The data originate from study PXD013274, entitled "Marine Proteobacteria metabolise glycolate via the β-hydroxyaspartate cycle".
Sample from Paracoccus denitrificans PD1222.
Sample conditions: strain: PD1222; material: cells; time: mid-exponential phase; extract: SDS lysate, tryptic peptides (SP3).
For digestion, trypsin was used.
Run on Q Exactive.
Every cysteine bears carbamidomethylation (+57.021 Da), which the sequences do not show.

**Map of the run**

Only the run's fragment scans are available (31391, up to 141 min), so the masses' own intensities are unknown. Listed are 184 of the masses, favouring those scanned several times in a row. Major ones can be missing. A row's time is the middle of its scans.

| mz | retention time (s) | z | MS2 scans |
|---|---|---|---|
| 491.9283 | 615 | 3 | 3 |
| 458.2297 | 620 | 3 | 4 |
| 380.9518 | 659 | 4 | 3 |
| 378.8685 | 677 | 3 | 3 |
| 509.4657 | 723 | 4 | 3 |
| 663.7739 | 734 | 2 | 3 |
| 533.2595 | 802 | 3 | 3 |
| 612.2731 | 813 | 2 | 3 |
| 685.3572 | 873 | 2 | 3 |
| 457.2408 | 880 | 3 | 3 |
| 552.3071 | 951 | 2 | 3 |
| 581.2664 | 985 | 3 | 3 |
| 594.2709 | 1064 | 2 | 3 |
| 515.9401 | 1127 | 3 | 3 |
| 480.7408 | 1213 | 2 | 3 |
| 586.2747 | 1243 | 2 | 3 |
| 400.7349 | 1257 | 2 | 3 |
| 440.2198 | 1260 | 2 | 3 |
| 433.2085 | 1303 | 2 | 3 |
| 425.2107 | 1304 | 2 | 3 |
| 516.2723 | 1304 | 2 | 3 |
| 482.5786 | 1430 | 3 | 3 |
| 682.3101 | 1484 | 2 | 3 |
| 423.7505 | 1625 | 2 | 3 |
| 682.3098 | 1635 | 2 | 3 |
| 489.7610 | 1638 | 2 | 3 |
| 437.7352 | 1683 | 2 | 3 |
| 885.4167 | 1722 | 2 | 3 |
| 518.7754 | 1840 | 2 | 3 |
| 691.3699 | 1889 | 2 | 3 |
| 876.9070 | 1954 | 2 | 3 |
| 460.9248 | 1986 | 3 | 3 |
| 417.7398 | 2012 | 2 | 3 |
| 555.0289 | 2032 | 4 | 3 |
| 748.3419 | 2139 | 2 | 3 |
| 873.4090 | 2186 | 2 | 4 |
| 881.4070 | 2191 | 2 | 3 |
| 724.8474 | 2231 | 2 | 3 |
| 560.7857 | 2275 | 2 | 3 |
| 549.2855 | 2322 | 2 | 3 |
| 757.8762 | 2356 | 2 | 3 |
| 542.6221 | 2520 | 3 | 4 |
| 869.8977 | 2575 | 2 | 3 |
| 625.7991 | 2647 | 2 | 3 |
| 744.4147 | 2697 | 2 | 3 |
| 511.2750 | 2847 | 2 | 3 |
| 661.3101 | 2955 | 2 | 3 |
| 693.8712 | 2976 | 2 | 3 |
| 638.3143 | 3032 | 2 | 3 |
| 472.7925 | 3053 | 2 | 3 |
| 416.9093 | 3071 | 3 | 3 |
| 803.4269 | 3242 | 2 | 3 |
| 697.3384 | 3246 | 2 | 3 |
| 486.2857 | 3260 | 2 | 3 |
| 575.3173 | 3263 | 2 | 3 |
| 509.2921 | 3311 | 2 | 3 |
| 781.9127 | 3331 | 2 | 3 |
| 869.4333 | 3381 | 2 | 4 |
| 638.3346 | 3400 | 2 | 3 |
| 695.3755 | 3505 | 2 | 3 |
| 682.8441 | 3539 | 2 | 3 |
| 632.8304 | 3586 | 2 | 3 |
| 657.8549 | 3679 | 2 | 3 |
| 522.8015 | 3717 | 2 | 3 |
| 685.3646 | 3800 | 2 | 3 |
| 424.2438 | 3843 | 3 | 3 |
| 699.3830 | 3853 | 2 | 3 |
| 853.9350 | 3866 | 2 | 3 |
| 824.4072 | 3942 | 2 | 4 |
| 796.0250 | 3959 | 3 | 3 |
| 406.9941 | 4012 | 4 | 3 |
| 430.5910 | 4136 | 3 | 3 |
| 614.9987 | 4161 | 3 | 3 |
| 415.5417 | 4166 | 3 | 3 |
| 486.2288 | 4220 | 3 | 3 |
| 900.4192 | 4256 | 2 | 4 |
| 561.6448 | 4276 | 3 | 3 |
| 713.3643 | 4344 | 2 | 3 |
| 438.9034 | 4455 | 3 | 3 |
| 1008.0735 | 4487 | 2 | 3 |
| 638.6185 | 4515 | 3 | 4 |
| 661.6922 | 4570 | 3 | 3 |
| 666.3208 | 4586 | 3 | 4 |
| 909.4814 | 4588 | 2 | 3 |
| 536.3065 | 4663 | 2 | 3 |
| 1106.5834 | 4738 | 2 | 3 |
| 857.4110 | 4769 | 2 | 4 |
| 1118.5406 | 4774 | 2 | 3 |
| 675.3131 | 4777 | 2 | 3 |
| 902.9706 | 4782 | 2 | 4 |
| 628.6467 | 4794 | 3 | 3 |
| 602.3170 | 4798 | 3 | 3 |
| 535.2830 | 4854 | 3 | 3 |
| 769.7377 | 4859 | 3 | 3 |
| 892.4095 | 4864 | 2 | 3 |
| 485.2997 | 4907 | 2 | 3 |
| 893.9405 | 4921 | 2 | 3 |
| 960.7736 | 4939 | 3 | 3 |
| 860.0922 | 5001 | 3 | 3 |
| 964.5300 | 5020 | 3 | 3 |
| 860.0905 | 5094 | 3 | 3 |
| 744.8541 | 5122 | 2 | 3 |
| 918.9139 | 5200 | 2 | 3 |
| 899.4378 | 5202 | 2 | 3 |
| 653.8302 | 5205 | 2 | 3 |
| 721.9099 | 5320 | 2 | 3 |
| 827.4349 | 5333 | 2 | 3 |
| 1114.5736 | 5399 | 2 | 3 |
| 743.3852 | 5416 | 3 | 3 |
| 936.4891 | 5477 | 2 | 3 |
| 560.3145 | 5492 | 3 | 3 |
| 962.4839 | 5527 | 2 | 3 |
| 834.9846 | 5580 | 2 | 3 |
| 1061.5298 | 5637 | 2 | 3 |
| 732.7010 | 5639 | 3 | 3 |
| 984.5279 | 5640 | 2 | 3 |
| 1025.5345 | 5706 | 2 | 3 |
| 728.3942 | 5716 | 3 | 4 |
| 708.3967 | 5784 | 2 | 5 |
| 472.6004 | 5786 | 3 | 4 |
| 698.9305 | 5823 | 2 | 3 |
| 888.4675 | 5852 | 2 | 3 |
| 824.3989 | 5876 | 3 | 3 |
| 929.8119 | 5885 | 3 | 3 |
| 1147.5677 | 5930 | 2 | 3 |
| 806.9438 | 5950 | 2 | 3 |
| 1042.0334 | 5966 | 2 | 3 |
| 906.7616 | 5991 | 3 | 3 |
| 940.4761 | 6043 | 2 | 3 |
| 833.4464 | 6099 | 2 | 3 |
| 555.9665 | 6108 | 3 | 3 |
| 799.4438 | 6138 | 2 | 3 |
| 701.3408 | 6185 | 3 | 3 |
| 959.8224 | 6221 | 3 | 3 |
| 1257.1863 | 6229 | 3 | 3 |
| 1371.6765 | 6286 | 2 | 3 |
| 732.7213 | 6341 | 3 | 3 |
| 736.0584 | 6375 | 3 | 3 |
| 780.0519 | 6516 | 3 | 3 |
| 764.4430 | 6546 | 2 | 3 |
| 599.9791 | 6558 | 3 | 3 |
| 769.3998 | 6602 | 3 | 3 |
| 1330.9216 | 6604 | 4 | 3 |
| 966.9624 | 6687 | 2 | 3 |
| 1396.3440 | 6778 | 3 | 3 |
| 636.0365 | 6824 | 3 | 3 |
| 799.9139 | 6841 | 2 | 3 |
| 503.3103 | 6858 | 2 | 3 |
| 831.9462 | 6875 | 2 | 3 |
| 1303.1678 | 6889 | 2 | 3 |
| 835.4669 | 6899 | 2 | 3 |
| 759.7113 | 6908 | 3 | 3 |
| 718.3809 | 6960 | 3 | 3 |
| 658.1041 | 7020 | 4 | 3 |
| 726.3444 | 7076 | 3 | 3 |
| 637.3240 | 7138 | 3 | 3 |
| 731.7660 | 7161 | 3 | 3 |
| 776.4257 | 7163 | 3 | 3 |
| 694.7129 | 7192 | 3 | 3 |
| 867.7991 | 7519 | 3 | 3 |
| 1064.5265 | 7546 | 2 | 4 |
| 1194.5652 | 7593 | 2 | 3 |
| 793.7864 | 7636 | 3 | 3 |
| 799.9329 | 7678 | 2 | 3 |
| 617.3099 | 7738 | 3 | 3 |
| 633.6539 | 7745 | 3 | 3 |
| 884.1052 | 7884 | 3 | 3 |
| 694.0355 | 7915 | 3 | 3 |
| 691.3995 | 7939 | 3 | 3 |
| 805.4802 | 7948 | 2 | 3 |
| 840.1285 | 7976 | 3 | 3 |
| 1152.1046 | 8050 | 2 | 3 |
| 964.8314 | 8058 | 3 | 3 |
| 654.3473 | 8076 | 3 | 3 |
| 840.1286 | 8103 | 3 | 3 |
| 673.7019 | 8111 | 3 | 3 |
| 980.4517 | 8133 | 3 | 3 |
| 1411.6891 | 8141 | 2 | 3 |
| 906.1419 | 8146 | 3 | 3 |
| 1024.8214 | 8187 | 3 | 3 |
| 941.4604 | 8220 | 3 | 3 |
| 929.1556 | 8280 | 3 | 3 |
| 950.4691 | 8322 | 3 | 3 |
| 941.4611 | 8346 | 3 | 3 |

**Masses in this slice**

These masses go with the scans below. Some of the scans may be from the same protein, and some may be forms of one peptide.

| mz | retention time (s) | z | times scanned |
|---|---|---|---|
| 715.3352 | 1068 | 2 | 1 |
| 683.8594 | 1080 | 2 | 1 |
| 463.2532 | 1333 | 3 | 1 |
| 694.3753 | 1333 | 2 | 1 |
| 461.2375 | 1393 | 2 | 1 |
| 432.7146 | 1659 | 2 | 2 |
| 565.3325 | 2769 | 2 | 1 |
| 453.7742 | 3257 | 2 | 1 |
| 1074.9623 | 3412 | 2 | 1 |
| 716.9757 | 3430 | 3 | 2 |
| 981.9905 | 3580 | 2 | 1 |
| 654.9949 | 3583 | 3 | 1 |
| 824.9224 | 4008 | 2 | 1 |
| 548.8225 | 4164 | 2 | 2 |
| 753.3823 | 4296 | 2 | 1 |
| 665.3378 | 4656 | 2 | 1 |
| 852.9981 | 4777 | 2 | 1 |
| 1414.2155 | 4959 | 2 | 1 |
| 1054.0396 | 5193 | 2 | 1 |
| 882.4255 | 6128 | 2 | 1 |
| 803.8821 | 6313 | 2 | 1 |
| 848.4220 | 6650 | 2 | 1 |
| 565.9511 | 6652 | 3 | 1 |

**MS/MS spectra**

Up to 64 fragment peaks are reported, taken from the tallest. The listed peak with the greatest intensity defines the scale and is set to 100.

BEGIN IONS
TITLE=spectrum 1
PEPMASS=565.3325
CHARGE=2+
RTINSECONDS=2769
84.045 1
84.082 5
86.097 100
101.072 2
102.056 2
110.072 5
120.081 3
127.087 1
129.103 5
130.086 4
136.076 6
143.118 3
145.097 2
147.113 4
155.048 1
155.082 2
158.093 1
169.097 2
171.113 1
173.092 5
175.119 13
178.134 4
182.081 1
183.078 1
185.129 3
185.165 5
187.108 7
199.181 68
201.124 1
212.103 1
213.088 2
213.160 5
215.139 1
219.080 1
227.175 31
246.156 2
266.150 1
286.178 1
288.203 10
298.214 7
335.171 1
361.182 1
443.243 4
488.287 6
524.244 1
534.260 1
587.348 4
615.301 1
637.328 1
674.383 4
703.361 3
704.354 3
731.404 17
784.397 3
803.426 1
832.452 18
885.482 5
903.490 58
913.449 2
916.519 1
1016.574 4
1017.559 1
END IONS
Likeliest peptide: IIATGSVAEIR, secure
Assigned peaks: 84.045: Imm-E-H2O | 86.097: Imm-L/I | 102.056: Imm-E | 143.118: int(VA-CO) | 145.097: int(AT-CO) | 155.082: int(AT-H2O) | 158.093: y1-NH3 | 169.097: int(SV-H2O) | 171.113: int(VA) | 173.092: int(AT) | 175.119: y1 | 185.129: int(IA) | 187.108: int(SV) | 199.181: a2 | 227.175: b2 | 286.178: int(IAT) | 288.203: y2 | 298.214: b3 | 443.243: y9-H2O++ | 488.287: y4 | 587.348: y5 | 674.383: y6 | 731.404: y7 | 832.452: y8 | 885.482: y9-H2O | 903.490: y9 | 1016.574: y10

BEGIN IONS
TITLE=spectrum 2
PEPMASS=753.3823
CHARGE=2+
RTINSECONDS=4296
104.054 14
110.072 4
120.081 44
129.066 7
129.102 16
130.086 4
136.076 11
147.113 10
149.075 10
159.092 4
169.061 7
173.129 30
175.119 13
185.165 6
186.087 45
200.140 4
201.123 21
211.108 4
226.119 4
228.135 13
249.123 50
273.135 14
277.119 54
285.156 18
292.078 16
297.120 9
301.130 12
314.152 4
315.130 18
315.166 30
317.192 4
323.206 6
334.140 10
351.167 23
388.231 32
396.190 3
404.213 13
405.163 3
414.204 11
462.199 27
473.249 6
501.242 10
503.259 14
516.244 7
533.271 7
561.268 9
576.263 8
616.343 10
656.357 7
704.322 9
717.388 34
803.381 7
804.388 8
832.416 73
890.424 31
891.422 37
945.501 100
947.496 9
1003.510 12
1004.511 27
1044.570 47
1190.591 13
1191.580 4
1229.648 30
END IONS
Likeliest peptide: FEGQVIDTLDAAAR, secure
Assigned peaks: 120.081: Imm-F | 175.119: y1 | 186.087: int(GQ) | 200.140: int(QV-CO) | 228.135: int(QV) | 249.123: a2 | 277.119: b2 | 285.156: int(GQV) | 297.120: int(EGQ-H2O) | 315.130: int(EGQ) | 317.192: y3 | 334.140: b3 | 388.231: y4 | 462.199: b4 | 473.249: y9++ | 503.259: y5 | 533.271: a5 | 561.268: b5 | 616.343: y6 | 717.388: y7 | 832.416: y8 | 890.424: b8 | 945.501: y9 | 1003.510: b9 | 1044.570: y10 | 1229.648: y12

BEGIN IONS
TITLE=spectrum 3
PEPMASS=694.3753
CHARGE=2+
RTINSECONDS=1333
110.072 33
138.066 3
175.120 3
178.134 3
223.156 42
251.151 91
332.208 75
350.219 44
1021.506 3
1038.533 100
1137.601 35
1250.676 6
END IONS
Likeliest peptide: HLVPAATLSHGER, probable
Assigned peaks: 110.072: Imm-H | 175.120: y1 | 223.156: a2 | 251.151: b2 | 332.208: b3-H2O | 350.219: b3 | 1021.506: y10-NH3 | 1038.533: y10 | 1137.601: y11 | 1250.676: y12

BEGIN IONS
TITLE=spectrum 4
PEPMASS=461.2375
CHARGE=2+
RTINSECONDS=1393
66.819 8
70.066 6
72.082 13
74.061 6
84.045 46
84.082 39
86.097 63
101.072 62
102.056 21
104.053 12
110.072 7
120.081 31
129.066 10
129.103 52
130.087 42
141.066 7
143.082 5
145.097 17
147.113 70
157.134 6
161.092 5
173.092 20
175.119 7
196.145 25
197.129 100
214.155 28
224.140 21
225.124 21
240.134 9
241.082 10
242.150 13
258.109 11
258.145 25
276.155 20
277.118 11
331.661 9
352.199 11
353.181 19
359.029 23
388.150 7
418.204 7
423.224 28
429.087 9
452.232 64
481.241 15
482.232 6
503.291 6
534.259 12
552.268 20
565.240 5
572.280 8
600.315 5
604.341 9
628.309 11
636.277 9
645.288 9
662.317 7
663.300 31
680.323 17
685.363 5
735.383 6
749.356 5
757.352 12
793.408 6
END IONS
Likeliest peptide: QLQEFEK, secure
Assigned peaks: 84.045: Imm-E-H2O | 84.082: Imm-K-NH3 | 86.097: Imm-L/I | 101.072: a1 | 102.056: Imm-E | 120.081: Imm-F | 129.103: y1-H2O | 130.087: y1-NH3 | 147.113: y1 | 214.155: a2 | 224.140: b2-H2O | 225.124: b2-NH3 | 242.150: b2 | 258.109: int(QE) | 258.145: y2-H2O | 276.155: y2 | 277.118: int(EF) | 331.661: y5-H2O++ | 352.199: b3-H2O | 353.181: b3-NH3 | 423.224: y3 | 452.232: p-H2O++ | 481.241: b4-H2O | 534.259: y4-H2O | 552.268: y4 | 628.309: b5-H2O | 662.317: y5-H2O | 663.300: y5-NH3 | 680.323: y5 | 757.352: b6-H2O | 793.408: y6
Probable co-eluting peptide: TALAM[+15.9949]GADR, 2+, precursor 461.23. Ions: 173.092: b2 | 175.119: y1 | 418.204: y4 | 565.240: y5 | 636.277: y6 | 749.356: y7

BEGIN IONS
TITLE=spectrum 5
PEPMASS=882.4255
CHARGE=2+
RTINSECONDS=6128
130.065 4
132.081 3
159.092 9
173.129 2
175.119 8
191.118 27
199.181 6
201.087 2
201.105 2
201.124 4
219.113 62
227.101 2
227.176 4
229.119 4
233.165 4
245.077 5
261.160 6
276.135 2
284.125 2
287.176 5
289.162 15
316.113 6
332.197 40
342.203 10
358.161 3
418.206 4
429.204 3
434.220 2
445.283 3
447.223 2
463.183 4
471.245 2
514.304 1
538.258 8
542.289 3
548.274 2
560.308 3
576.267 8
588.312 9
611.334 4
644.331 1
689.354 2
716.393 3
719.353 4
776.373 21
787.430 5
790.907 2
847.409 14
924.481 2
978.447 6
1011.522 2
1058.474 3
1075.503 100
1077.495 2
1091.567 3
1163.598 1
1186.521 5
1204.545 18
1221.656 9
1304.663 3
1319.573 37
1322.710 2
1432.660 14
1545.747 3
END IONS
Likeliest peptide: AFLLDEPMAGMGLEGGR, secure
Assigned peaks: 175.119: y1 | 191.118: a2 | 199.181: int(LL-CO) | 201.105: b2-H2O | 201.124: int(LD-CO) | 219.113: b2 | 227.101: int(EP) | 227.176: int(LL) | 229.119: int(LD) | 233.165: int(FL-CO) | 245.077: int(DE) | 261.160: int(FL) | 289.162: y3 | 332.197: b3 | 342.203: int(LLD) | 358.161: int(LDE) | 418.206: y4 | 445.283: b4 | 471.245: int(LLDE) | 538.258: y11++ | 560.308: b5 | 588.312: y6 | 689.354: b6 | 719.353: y7 | 776.373: y8 | 847.409: y9 | 978.447: y10 | 1058.474: y11-NH3 | 1075.503: y11 | 1204.545: y12 | 1319.573: y13 | 1432.660: y14 | 1545.747: y15

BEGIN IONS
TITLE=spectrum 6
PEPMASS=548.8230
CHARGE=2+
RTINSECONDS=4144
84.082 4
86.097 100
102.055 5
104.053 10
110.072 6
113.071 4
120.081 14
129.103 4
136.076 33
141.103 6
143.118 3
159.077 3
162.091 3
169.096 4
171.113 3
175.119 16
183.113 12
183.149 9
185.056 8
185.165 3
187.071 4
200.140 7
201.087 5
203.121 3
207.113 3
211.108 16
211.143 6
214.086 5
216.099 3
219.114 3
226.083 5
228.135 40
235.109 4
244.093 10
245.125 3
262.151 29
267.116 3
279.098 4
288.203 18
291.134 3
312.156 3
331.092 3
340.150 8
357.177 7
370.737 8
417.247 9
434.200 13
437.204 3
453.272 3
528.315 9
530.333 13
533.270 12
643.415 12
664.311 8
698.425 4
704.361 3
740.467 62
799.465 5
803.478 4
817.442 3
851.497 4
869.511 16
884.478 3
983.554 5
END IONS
Likeliest peptide: LNEPILEIR, secure
Assigned peaks: 86.097: Imm-L/I | 102.055: Imm-E | 175.119: y1 | 183.149: int(PI-CO) | 200.140: a2 | 211.108: b2-NH3 | 211.143: int(PI) | 216.099: int(NE-CO) | 226.083: int(NE-H2O) | 228.135: b2 | 244.093: int(NE) | 288.203: y2 | 340.150: b3-NH3 | 357.177: b3 | 370.737: y6++ | 417.247: y3 | 437.204: b4-NH3 | 453.272: int(EPIL) | 530.333: y4 | 643.415: y5 | 740.467: y6 | 851.497: y7-H2O | 869.511: y7 | 983.554: y8
Probable co-eluting peptide: IKEEFGIYMVGDSR, 3+, precursor 548.61. Ions: 262.151: y2 | 434.200: y4 | 533.270: y5 | 664.311: y6 | 704.361: b6 | 817.442: b7

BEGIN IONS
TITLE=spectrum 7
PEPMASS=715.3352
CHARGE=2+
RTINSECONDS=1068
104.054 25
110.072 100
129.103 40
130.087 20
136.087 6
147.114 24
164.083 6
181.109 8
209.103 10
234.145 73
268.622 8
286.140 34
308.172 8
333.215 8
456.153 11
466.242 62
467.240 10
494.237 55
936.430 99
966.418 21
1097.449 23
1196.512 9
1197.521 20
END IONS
Likeliest peptide: ADVAHPCSQMVSK, secure
Assigned peaks: 104.054: Imm-M | 110.072: Imm-H | 129.103: y1-H2O | 130.087: y1-NH3 | 147.114: y1 | 181.109: int(AH-CO) | 209.103: int(AH) | 234.145: y2 | 286.140: b3 | 308.172: int(VAH) | 333.215: y3 | 466.242: a5 | 494.237: b5 | 936.430: y8 | 966.418: b9 | 1097.449: b10 | 1196.512: b11

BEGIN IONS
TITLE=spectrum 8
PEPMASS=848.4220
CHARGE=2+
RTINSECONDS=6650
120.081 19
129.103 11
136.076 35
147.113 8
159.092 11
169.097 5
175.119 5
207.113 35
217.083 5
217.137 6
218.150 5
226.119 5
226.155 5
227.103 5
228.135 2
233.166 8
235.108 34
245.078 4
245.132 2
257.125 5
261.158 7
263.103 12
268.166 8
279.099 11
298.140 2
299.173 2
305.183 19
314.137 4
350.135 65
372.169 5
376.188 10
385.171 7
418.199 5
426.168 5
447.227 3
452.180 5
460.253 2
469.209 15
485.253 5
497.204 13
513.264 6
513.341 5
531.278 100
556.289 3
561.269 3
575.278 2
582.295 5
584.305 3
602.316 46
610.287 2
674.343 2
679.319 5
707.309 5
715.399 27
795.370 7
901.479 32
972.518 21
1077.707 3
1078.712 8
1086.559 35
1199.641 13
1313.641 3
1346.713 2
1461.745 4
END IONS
Likeliest peptide: AYDFINAWLAPESAK, secure
Assigned peaks: 120.081: Imm-F | 129.103: y1-H2O | 136.076: Imm-Y | 147.113: y1 | 159.092: Imm-W | 169.097: int(AP) | 207.113: a2 | 217.083: int(ES) | 218.150: y2 | 227.103: int(PE) | 228.135: int(IN) | 233.166: int(FI-CO) | 235.108: b2 | 261.158: int(FI) | 263.103: int(DF) | 279.099: int(YD) | 298.140: int(APE) | 299.173: int(INA) | 305.183: y3 | 314.137: int(PES) | 350.135: b3 | 372.169: int(NAW) | 376.188: int(DFI) | 385.171: int(APES) | 426.168: int(YDF) | 469.209: a4 | 485.253: int(INAW) | 497.204: b4 | 513.264: y5-H2O | 531.278: y5 | 582.295: a5 | 584.305: y6-H2O | 602.316: y6 | 610.287: b5 | 707.309: b6-NH3 | 715.399: y7 | 795.370: b7 | 901.479: y8 | 972.518: y9 | 1086.559: y10 | 1199.641: y11 | 1346.713: y12 | 1461.745: y13

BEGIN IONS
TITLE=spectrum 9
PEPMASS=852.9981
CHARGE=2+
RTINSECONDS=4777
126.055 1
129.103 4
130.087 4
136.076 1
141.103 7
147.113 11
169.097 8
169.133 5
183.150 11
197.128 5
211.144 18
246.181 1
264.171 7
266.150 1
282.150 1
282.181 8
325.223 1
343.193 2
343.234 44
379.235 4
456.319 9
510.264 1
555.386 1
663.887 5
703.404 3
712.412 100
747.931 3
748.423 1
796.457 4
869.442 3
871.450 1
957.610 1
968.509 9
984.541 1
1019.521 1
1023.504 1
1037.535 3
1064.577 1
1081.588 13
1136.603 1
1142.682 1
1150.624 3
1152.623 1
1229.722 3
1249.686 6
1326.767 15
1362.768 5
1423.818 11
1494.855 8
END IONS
Likeliest peptide: LPAPPSGQTTSLVLPVK, secure
Assigned peaks: 129.103: y1-H2O | 130.087: y1-NH3 | 141.103: int(PA-CO) | 147.113: y1 | 169.097: int(PA) | 169.133: int(PV-CO) | 183.150: a2 | 197.128: int(PV) | 211.144: b2 | 246.181: y2 | 264.171: b3-H2O | 266.150: int(PAP) | 282.181: b3 | 325.223: y3-H2O | 343.234: y3 | 379.235: b4 | 456.319: y4 | 555.386: y5 | 663.887: y13++ | 703.404: y14-H2O++ | 712.412: y14++ | 747.931: y15++ | 796.457: y16++ | 1019.521: b11-H2O | 1037.535: b11 | 1142.682: y11 | 1229.722: y12 | 1249.686: b13 | 1326.767: y13 | 1362.768: b14 | 1423.818: y14 | 1494.855: y15

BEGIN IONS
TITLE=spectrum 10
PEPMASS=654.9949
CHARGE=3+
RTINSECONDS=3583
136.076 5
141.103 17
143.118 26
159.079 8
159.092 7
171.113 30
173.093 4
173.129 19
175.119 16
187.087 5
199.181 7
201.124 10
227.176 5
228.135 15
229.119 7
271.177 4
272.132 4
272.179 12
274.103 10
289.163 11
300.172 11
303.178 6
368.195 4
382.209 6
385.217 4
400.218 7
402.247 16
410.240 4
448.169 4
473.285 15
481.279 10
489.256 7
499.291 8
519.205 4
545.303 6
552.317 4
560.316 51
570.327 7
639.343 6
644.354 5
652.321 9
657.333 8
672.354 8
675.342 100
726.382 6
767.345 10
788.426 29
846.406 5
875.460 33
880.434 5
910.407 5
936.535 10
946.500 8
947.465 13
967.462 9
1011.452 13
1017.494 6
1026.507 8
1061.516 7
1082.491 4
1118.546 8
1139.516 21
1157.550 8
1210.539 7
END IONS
Likeliest peptide: VAGASLASSTGDASIDSALNR, secure
Assigned peaks: 143.118: a2 | 171.113: b2 | 173.129: int(SL-CO) | 175.119: y1 | 201.124: int(SL) | 228.135: b3 | 229.119: int(ID) | 272.132: y2-NH3 | 274.103: int(TGD) | 289.163: y2 | 368.195: b5-H2O | 385.217: y3-NH3 | 402.247: y3 | 473.285: y4 | 481.279: b6-H2O | 499.291: b6 | 552.317: b7-H2O | 560.316: y5 | 570.327: b7 | 639.343: b8-H2O | 657.333: y6-H2O | 675.342: y6 | 726.382: b9-H2O | 788.426: y7 | 875.460: y8 | 946.500: y9 | 1017.494: b12 | 1061.516: y10 | 1118.546: y11 | 1157.550: b14-H2O
Probable co-eluting peptide: VAGDSLDYWAGR, 2+, precursor 655.31. Ions: 303.178: y3 | 489.256: y4 | 652.321: y5 | 767.345: y6 | 880.434: y7 | 967.462: y8 | 1082.491: y9 | 1139.516: y10

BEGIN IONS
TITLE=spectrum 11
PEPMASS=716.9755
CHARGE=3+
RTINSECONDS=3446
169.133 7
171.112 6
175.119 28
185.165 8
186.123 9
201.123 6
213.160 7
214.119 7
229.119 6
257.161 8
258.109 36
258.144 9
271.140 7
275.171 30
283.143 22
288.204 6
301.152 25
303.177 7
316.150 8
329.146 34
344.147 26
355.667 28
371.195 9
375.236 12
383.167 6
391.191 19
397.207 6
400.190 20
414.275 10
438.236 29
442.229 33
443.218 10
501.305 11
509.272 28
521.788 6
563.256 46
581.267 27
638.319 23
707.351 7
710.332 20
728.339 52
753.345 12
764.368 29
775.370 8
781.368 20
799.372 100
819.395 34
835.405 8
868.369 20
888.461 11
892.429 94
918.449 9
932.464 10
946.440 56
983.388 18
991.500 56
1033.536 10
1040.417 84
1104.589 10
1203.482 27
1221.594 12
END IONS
Likeliest peptide: HGTSPTFAFYGDDDEAYQK, secure
Assigned peaks: 257.161: y2-H2O | 258.144: y2-NH3 | 275.171: y2 | 355.667: b7-H2O++ | 383.167: b4 | 400.190: b8++ | 438.236: y3 | 509.272: y4 | 563.256: b6-H2O | 581.267: b6 | 638.319: y5 | 710.332: b7-H2O | 728.339: b7 | 753.345: y6 | 781.368: b8-H2O | 799.372: b8 | 868.369: y7 | 918.449: a9 | 946.440: b9 | 983.388: y8 | 1040.417: y9 | 1203.482: y10
Probable co-eluting peptide: AADALVGAGFGAAGER, 2+, precursor 716.86. Ions: 175.119: y1 | 258.109: b3 | 329.146: b4 | 442.229: b5 | 707.351: y7 | 764.368: y8 | 835.405: y9 | 892.429: y10 | 991.500: y11

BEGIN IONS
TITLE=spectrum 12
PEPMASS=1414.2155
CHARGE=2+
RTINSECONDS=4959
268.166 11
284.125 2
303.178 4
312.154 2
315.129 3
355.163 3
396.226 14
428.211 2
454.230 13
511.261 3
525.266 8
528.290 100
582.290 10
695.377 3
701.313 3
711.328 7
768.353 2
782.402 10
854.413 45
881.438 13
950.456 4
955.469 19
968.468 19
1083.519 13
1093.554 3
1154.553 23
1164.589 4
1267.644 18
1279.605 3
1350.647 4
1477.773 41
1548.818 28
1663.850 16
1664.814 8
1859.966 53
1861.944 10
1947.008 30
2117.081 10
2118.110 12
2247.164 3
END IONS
Likeliest peptide: GEPAVQEGLSPVDAPILAQTPNDPQQR, secure
Assigned peaks: 268.166: int(PAV) | 284.125: b3 | 303.178: y2 | 312.154: int(PVD) | 315.129: int(QEG) | 355.163: b4 | 396.226: int(PAVQ) | 454.230: b5 | 511.261: y4-NH3 | 525.266: int(PAVQE) | 528.290: y4 | 582.290: b6 | 711.328: b7 | 768.353: b8 | 854.413: y7 | 881.438: b9 | 950.456: b10-H2O | 955.469: y8 | 968.468: b10 | 1083.519: y9 | 1154.553: y10 | 1164.589: b12 | 1267.644: y11 | 1279.605: b13 | 1350.647: b14 | 1477.773: y13 | 1548.818: y14 | 1663.850: y15 | 1859.966: y17 | 1947.008: y18 | 2117.081: y20

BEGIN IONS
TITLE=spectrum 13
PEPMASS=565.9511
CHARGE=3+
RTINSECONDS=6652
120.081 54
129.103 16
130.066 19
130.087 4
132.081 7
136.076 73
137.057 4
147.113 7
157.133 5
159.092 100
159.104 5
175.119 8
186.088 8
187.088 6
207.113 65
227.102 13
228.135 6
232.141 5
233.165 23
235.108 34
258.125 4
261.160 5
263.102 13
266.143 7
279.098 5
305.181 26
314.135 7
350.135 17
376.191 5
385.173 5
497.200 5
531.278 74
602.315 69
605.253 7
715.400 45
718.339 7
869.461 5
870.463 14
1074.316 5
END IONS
Same neutral mass as scan 8, at another charge and at about the same time. Shared peaks include that scan's b2, b3, b4, y1, y3, y5, y6 and y7.
Likeliest peptide: AYDFINAWLAPESAK, secure
Assigned peaks: 120.081: Imm-F | 129.103: y1-H2O | 130.087: y1-NH3 | 136.076: Imm-Y | 147.113: y1 | 159.092: Imm-W | 186.088: int(NA) | 207.113: a2 | 227.102: int(PE) | 228.135: int(IN) | 233.165: int(FI-CO) | 235.108: b2 | 258.125: int(AW) | 261.160: int(FI) | 263.102: int(DF) | 266.143: y5++ | 279.098: int(YD) | 305.181: y3 | 314.135: int(PES) | 350.135: b3 | 385.173: int(APES) | 497.200: b4 | 531.278: y5 | 602.315: y6 | 715.400: y7

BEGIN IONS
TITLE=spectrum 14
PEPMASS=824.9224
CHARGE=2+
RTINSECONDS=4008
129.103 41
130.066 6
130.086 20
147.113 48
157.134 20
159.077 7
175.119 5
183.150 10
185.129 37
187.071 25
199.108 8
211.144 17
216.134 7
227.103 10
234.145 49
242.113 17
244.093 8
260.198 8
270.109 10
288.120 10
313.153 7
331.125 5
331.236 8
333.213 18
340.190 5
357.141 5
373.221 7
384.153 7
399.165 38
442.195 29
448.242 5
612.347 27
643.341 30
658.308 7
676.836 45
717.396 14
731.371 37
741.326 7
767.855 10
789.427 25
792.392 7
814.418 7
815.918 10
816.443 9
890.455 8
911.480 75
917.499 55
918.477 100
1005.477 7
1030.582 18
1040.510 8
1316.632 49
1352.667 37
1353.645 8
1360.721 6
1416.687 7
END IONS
Likeliest peptide: YRDAGLIEPWDVSK, probable
Assigned peaks: 129.103: y1-H2O | 130.086: y1-NH3 | 147.113: y1 | 216.134: y2-H2O | 234.145: y2 | 244.093: int(DAG) | 333.213: y3 | 340.190: int(IEP) | 399.165: int(PWD) | 448.242: y4 | 731.371: y6 | 789.427: b7 | 815.918: p-H2O++ | 918.477: b8 | 1316.632: b11
Probable co-eluting peptide: LALPGSAEPAMPAAPTR, 2+, precursor 825.44. Ions: 175.119: y1 | 185.129: b2 | 373.221: y3 | 612.347: y6 | 911.480: y9 | 1352.667: y14

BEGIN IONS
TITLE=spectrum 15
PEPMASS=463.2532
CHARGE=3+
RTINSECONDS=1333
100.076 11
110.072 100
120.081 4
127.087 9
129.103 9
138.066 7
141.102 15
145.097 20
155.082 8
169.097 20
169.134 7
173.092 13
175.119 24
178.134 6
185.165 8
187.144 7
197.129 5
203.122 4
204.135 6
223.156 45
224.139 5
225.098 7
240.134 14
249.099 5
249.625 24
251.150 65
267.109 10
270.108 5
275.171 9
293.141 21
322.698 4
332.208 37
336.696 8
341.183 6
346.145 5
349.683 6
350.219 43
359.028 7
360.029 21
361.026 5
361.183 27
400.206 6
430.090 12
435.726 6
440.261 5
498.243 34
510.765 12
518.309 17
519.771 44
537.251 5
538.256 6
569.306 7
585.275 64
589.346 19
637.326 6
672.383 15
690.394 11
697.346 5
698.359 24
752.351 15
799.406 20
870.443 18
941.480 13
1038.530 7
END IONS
The same neutral mass as scan 3, in a different charge state and at about the same time. The peaks in common include that scan's b2, b3, y1 and y10.
Likeliest peptide: HLVPAATLSHGER, secure
Assigned peaks: 110.072: Imm-H | 141.102: int(PA-CO) | 145.097: int(AT-CO) | 155.082: int(AT-H2O) | 169.097: int(PA) | 169.134: int(VP-CO) | 173.092: int(AT) | 175.119: y1 | 197.129: int(VP) | 223.156: a2 | 224.139: b4++ | 225.098: int(SH) | 240.134: int(PAA) | 249.625: y4++ | 251.150: b2 | 293.141: y5++ | 332.208: b3-H2O | 336.696: b7-H2O++ | 341.183: int(PAAT) | 349.683: y6++ | 350.219: b3 | 361.183: y3 | 400.206: y7++ | 435.726: y8++ | 498.243: y4 | 510.765: y10-H2O++ | 518.309: b5 | 519.771: y10++ | 569.306: y11++ | 585.275: y5 | 589.346: b6 | 672.383: b7-H2O | 690.394: b7 | 698.359: y6 | 799.406: y7 | 870.443: y8 | 941.480: y9 | 1038.530: y10

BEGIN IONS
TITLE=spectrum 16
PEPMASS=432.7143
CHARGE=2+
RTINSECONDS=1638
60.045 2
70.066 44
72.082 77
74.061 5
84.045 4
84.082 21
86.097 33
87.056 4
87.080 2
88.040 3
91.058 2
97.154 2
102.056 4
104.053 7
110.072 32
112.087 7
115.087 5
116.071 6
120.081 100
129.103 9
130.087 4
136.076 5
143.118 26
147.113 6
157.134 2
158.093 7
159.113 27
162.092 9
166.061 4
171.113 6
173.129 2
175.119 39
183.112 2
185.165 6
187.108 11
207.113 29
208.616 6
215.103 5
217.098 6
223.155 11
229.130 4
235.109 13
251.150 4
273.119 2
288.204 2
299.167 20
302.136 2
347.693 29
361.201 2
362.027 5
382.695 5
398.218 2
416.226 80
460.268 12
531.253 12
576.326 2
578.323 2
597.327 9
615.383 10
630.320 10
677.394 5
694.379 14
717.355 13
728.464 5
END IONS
Likeliest peptide: FSVDPSGR, secure
Assigned peaks: 60.045: Imm-S | 70.066: Imm-P | 72.082: Imm-V | 88.040: Imm-D | 112.087: Imm-R-NH3 | 120.081: Imm-F | 158.093: y1-NH3 | 159.113: int(SV-CO) | 175.119: y1 | 187.108: int(SV) | 207.113: a2 | 208.616: y4++ | 215.103: int(VD) | 217.098: b2-H2O | 235.109: b2 | 302.136: int(SVD) | 398.218: y4-H2O | 416.226: y4 | 531.253: y5 | 630.320: y6 | 717.355: y7

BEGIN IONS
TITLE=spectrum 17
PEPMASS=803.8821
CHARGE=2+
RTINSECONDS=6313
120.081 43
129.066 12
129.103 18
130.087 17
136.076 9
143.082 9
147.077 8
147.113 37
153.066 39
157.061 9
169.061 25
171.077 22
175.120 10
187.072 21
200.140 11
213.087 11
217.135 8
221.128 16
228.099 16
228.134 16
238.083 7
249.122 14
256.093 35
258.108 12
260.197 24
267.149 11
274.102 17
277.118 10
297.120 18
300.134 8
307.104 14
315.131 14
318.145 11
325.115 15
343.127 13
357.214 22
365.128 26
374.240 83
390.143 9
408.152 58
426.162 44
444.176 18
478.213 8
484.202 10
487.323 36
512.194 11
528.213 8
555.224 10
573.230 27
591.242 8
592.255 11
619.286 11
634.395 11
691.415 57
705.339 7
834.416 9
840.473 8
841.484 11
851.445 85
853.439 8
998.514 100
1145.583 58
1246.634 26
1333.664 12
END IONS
Likeliest peptide: EGSSTFFCGFINLK, secure
Assigned peaks: 120.081: Imm-F | 129.103: y1-H2O | 130.087: y1-NH3 | 147.113: y1 | 169.061: b2-H2O | 187.072: b2 | 200.140: int(IN-CO) | 221.128: int(TF-CO) | 228.134: int(IN) | 249.122: int(TF) | 256.093: b3-H2O | 260.197: y2 | 274.102: b3 | 343.127: b4-H2O | 357.214: y3-NH3 | 365.128: int(FCG) | 374.240: y3 | 444.176: b5-H2O | 478.213: int(CGFI) | 487.323: y4 | 512.194: int(FFCG) | 591.242: b6-H2O | 634.395: y5 | 691.415: y6 | 834.416: y7-NH3 | 851.445: y7 | 998.514: y8 | 1145.583: y9 | 1246.634: y10 | 1333.664: y11

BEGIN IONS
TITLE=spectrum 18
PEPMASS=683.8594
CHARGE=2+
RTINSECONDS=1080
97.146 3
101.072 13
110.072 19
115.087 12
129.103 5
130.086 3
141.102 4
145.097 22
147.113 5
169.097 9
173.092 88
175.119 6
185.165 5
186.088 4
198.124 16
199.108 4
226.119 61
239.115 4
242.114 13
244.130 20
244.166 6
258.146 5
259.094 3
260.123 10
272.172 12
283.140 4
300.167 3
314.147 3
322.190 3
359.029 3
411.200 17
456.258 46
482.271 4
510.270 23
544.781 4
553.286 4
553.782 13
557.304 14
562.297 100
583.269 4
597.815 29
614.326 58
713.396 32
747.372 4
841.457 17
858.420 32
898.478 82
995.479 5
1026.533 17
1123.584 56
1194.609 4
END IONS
Likeliest peptide: TAAPQGQVGTPSPR, secure
Assigned peaks: 101.072: Imm-Q | 141.102: int(AP-CO) | 145.097: a2 | 169.097: int(AP) | 173.092: b2 | 175.119: y1 | 186.088: int(QG) | 199.108: int(TP) | 226.119: b3-H2O | 244.130: b3 | 258.146: int(VGT) | 272.172: y2 | 283.140: int(PQG) | 314.147: int(QGQ) | 411.200: int(PQGQ) | 456.258: y4 | 553.286: y11-H2O++ | 553.782: y11-NH3++ | 557.304: y5 | 562.297: y11++ | 597.815: y12++ | 614.326: y6 | 713.396: y7 | 841.457: y8 | 898.478: y9 | 1026.533: y10 | 1123.584: y11
Probable co-eluting peptide: STAIHPGEAVEEK, 2+, precursor 684.35. Ions: 147.113: y1 | 260.123: b3 | 510.270: b5 | 858.420: y8 | 995.479: y9

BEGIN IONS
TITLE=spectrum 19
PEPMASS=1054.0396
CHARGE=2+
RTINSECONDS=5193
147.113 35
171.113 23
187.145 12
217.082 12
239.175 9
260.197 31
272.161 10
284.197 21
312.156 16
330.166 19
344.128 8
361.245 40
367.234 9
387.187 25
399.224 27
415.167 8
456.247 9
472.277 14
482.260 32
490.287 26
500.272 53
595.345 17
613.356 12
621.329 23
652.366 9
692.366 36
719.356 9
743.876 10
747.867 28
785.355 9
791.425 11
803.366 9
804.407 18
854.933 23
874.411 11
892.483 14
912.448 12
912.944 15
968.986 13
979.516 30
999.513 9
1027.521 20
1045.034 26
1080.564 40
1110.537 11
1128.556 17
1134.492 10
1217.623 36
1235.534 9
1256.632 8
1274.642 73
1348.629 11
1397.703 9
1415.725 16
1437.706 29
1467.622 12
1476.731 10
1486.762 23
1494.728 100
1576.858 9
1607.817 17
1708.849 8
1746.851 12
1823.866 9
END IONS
Likeliest peptide: GLLDTIGYGHTSTVAMETIK, secure
Assigned peaks: 147.113: y1 | 171.113: b2 | 217.082: int(DT) | 260.197: y2 | 272.161: int(TIG) | 284.197: b3 | 312.156: int(LDT-H2O) | 330.166: int(LDT) | 361.245: y3 | 387.187: int(DTIG) | 399.224: b4 | 472.277: y4-H2O | 482.260: b5-H2O | 490.287: y4 | 500.272: b5 | 595.345: b6-H2O | 613.356: b6 | 621.329: y5 | 652.366: b7-H2O | 692.366: y6 | 719.356: y13++ | 743.876: b15++ | 747.867: y14++ | 804.407: y15++ | 854.933: y16++ | 892.483: y8 | 912.448: y17++ | 912.944: y17++ M+1 | 968.986: y18++ | 979.516: y9 | 1027.521: b10 | 1045.034: p-H2O++ | 1080.564: y10 | 1217.623: y11 | 1256.632: y12-H2O | 1274.642: y12 | 1397.703: b14-H2O | 1415.725: b14 | 1437.706: y13 | 1476.731: y14-H2O | 1486.762: b15 | 1494.728: y14 | 1607.817: y15 | 1708.849: y16 | 1746.851: b17

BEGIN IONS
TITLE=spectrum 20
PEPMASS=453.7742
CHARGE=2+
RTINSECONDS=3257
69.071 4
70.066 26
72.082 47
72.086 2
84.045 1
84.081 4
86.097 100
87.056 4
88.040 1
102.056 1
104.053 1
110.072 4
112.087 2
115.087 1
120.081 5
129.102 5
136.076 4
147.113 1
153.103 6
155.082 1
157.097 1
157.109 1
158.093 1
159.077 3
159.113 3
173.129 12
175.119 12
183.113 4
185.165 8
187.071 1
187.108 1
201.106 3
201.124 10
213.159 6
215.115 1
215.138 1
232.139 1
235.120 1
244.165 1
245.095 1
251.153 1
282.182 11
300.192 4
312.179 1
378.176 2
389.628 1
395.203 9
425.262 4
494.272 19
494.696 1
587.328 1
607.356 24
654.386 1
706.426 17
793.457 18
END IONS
Likeliest peptide: ISVLVYGR, secure
Assigned peaks: 72.082: Imm-V | 86.097: Imm-L/I | 112.087: Imm-R-NH3 | 136.076: Imm-Y | 157.109: y1-H2O | 158.093: y1-NH3 | 159.113: int(SV-CO) | 173.129: a2 | 175.119: y1 | 183.113: b2-H2O | 185.165: int(VL-CO) | 187.108: int(SV) | 201.124: b2 | 213.159: int(VL) | 215.115: y2-NH3 | 232.139: y2 | 282.182: b3-H2O | 300.192: b3 | 378.176: y3-NH3 | 395.203: y3 | 494.272: y4 | 607.356: y5 | 706.426: y6 | 793.457: y7

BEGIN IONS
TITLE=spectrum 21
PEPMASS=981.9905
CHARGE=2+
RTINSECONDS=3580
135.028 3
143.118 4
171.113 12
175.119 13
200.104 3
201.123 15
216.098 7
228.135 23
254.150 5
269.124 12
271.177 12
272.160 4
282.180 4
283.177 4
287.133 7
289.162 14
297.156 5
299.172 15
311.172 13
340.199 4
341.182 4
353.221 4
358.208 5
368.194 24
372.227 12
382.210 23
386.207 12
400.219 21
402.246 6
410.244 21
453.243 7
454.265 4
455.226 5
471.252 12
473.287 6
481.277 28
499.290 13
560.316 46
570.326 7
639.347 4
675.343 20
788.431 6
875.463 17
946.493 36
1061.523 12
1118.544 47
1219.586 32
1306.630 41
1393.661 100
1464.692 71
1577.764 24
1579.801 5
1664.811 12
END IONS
Same neutral mass as scan 10, at another charge and at about the same time. Recurring here: that scan's y4, y5, y6, y7, y8, y9, y10 and y11.
Likeliest peptide: VAGASLASSTGDASIDSALNR, secure
Assigned peaks: 143.118: a2 | 171.113: b2 | 175.119: y1 | 200.104: int(AGA) | 201.123: int(SL) | 216.098: int(GAS) | 228.135: b3 | 254.150: int(ASL-H2O) | 271.177: a4 | 272.160: int(ASL) | 287.133: int(AGAS) | 289.162: y2 | 299.172: b4 | 358.208: a5 | 368.194: b5-H2O | 386.207: b5 | 402.246: y3 | 473.287: y4 | 481.277: b6-H2O | 499.290: b6 | 560.316: y5 | 570.326: b7 | 639.347: b8-H2O | 675.343: y6 | 788.431: y7 | 875.463: y8 | 946.493: y9 | 1061.523: y10 | 1118.544: y11 | 1219.586: y12 | 1306.630: y13 | 1393.661: y14 | 1464.692: y15 | 1577.764: y16 | 1664.811: y17

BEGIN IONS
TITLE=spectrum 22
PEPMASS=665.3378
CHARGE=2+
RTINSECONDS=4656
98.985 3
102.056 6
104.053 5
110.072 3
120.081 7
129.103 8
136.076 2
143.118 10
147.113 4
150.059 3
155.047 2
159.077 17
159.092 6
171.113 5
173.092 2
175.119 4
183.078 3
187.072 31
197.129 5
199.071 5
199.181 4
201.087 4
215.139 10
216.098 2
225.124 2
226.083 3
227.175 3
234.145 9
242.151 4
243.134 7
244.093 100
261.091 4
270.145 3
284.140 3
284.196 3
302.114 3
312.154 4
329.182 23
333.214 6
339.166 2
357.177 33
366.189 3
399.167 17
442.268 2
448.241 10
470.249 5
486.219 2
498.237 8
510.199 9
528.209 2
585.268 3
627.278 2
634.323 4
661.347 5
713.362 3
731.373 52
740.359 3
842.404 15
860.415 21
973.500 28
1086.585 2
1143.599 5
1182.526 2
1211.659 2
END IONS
Relative to scan 14, the neutral mass is about 319.17 Da lighter. Shared peaks include scan 14's y1, y2, y3, y4 and y6.
Likeliest peptide: DAGLIEPWDVSK, secure
Assigned peaks: 102.056: Imm-E | 129.103: y1-H2O | 143.118: int(GL-CO) | 147.113: y1 | 159.077: a2 | 159.092: Imm-W | 171.113: int(GL) | 187.072: b2 | 199.181: int(LI-CO) | 215.139: int(IE-CO) | 216.098: a3 | 225.124: int(IE-H2O) | 226.083: b3-H2O | 227.175: int(LI) | 234.145: y2 | 242.151: int(AGL) | 243.134: int(IE) | 244.093: b3 | 284.140: int(PW) | 284.196: int(GLI) | 302.114: int(WD) | 329.182: a4 | 333.214: y3 | 339.166: b4-H2O | 357.177: b4 | 366.189: y6++ | 399.167: int(PWD) | 448.241: y4 | 498.237: int(PWDV) | 528.209: int(EPWD) | 585.268: int(PWDVS) | 634.323: y5 | 713.362: y6-H2O | 731.373: y6 | 842.404: y7-H2O | 860.415: y7 | 973.500: y8 | 1086.585: y9 | 1143.599: y10

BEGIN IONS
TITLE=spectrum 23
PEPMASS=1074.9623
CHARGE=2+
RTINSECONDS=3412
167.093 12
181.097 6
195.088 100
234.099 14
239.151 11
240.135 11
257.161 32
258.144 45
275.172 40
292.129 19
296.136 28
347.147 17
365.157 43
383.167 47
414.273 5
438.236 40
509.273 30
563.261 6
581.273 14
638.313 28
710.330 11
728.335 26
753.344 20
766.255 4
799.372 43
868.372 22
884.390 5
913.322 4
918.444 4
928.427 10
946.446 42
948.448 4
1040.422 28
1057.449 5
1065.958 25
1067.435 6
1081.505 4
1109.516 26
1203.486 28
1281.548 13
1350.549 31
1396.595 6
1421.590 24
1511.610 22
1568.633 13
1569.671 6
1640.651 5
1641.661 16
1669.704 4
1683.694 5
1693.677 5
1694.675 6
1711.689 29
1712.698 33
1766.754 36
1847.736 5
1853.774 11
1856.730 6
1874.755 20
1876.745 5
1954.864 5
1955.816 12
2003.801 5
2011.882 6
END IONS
The same neutral mass as scan 11, in a different charge state. Recurring here: that scan's y2, y3, y4, y5, y6, y7, y9 and y10.
Likeliest peptide: HGTSPTFAFYGDDDEAYQK, secure
Assigned peaks: 167.093: a2 | 195.088: b2 | 257.161: y2-H2O | 258.144: y2-NH3 | 275.172: y2 | 292.129: int(YQ) | 296.136: b3 | 365.157: b4-H2O | 383.167: b4 | 438.236: y3 | 509.273: y4 | 563.261: b6-H2O | 581.273: b6 | 638.313: y5 | 710.330: b7-H2O | 728.335: b7 | 753.344: y6 | 799.372: b8 | 868.372: y7 | 918.444: a9 | 928.427: b9-H2O | 946.446: b9 | 1040.422: y9 | 1065.958: p-H2O++ | 1109.516: b10 | 1203.486: y10 | 1281.548: b12 | 1350.549: y11 | 1396.595: b13 | 1421.590: y12 | 1511.610: b14 | 1640.651: b15 | 1669.704: y14 | 1683.694: a16 | 1693.677: b16-H2O | 1694.675: b16-H2O M+1 | 1711.689: b16 | 1712.698: b16 M+1 | 1766.754: y15 | 1853.774: y16 | 1856.730: b17-H2O | 1874.755: b17 | 1954.864: y17 | 2011.882: y18

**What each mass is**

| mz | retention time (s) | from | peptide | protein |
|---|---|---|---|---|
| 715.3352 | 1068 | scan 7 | ADVAHPCSQMVSK | ABC polyamine transporter, periplasmic substrate-binding protein (A1BAM2) |
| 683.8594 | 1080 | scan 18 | TAAPQGQVGTPSPR | TonB family protein (A1AZZ3) |
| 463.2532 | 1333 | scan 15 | HLVPAATLSHGER | Amino acid/amide ABC transporter ATP-binding protein 1, HAAT family (A1BCB4) |
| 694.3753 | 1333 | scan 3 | HLVPAATLSHGER | Amino acid/amide ABC transporter ATP-binding protein 1, HAAT family (A1BCB4) |
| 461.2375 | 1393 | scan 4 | QLQEFEK | ABC polyamine transporter, periplasmic substrate-binding protein (A1BAM2) |
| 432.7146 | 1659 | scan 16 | FSVDPSGR | TonB family protein (A1AZZ3) |
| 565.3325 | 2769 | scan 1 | IIATGSVAEIR | Amino acid/amide ABC transporter ATP-binding protein 1, HAAT family (A1BCB4) |
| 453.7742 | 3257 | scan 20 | ISVLVYGR | Amino acid/amide ABC transporter ATP-binding protein 1, HAAT family (A1BCB4) |
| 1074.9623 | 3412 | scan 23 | HGTSPTFAFYGDDDEAYQK | ABC polyamine transporter, periplasmic substrate-binding protein (A1BAM2) |
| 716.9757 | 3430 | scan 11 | HGTSPTFAFYGDDDEAYQK | ABC polyamine transporter, periplasmic substrate-binding protein (A1BAM2) |
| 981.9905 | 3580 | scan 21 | VAGASLASSTGDASIDSALNR | TonB family protein (A1AZZ3) |
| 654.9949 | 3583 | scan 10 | VAGASLASSTGDASIDSALNR | TonB family protein (A1AZZ3) |
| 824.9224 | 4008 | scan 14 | YRDAGLIEPWDVSK | ABC polyamine transporter, periplasmic substrate-binding protein (A1BAM2) |
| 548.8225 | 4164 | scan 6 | LNEPILEIR | Amino acid/amide ABC transporter ATP-binding protein 1, HAAT family (A1BCB4) |
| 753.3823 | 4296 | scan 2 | FEGQVIDTLDAAAR | Amino acid/amide ABC transporter ATP-binding protein 1, HAAT family (A1BCB4) |
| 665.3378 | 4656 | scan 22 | DAGLIEPWDVSK | ABC polyamine transporter, periplasmic substrate-binding protein (A1BAM2) |
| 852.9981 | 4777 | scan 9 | LPAPPSGQTTSLVLPVK | TonB family protein (A1AZZ3) |
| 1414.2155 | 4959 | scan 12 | GEPAVQEGLSPVDAPILAQTPNDPQQR | ABC polyamine transporter, periplasmic substrate-binding protein (A1BAM2) |
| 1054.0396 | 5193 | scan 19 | GLLDTIGYGHTSTVAMETIK | ABC polyamine transporter, periplasmic substrate-binding protein (A1BAM2) |
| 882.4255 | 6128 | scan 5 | AFLLDEPMAGMGLEGGR | Amino acid/amide ABC transporter ATP-binding protein 1, HAAT family (A1BCB4) |
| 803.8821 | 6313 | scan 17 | EGSSTFFCGFINLK | ABC polyamine transporter, periplasmic substrate-binding protein (A1BAM2) |
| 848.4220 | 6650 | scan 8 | AYDFINAWLAPESAK | ABC polyamine transporter, periplasmic substrate-binding protein (A1BAM2) |
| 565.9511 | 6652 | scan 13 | AYDFINAWLAPESAK | ABC polyamine transporter, periplasmic substrate-binding protein (A1BAM2) |

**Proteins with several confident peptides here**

- Scans 1, 2, 3, 5, 6, 15 and 20: 6 peptides of Amino acid/amide ABC transporter ATP-binding protein 1, HAAT family (Pden_5098, A1BCB4). These scans cover residues 6-14, 69-82, 147-159, 174-190 and 222-240 of its 254 residues.
- Scans 4, 7, 8, 11, 12, 13, 14, 17, 19, 22 and 23: 9 peptides of ABC polyamine transporter, periplasmic substrate-binding protein (Pden_4502, A1BAM2). These scans cover residues 59-77, 84-110, 263-276, 285-346 and 349-355 of its 360 residues.
- Scans 9, 10, 16, 18 and 21: 4 peptides of TonB family protein (Pden_0725, A1AZZ3). These scans cover residues 178-191, 226-254 and 262-278 of its 282 residues.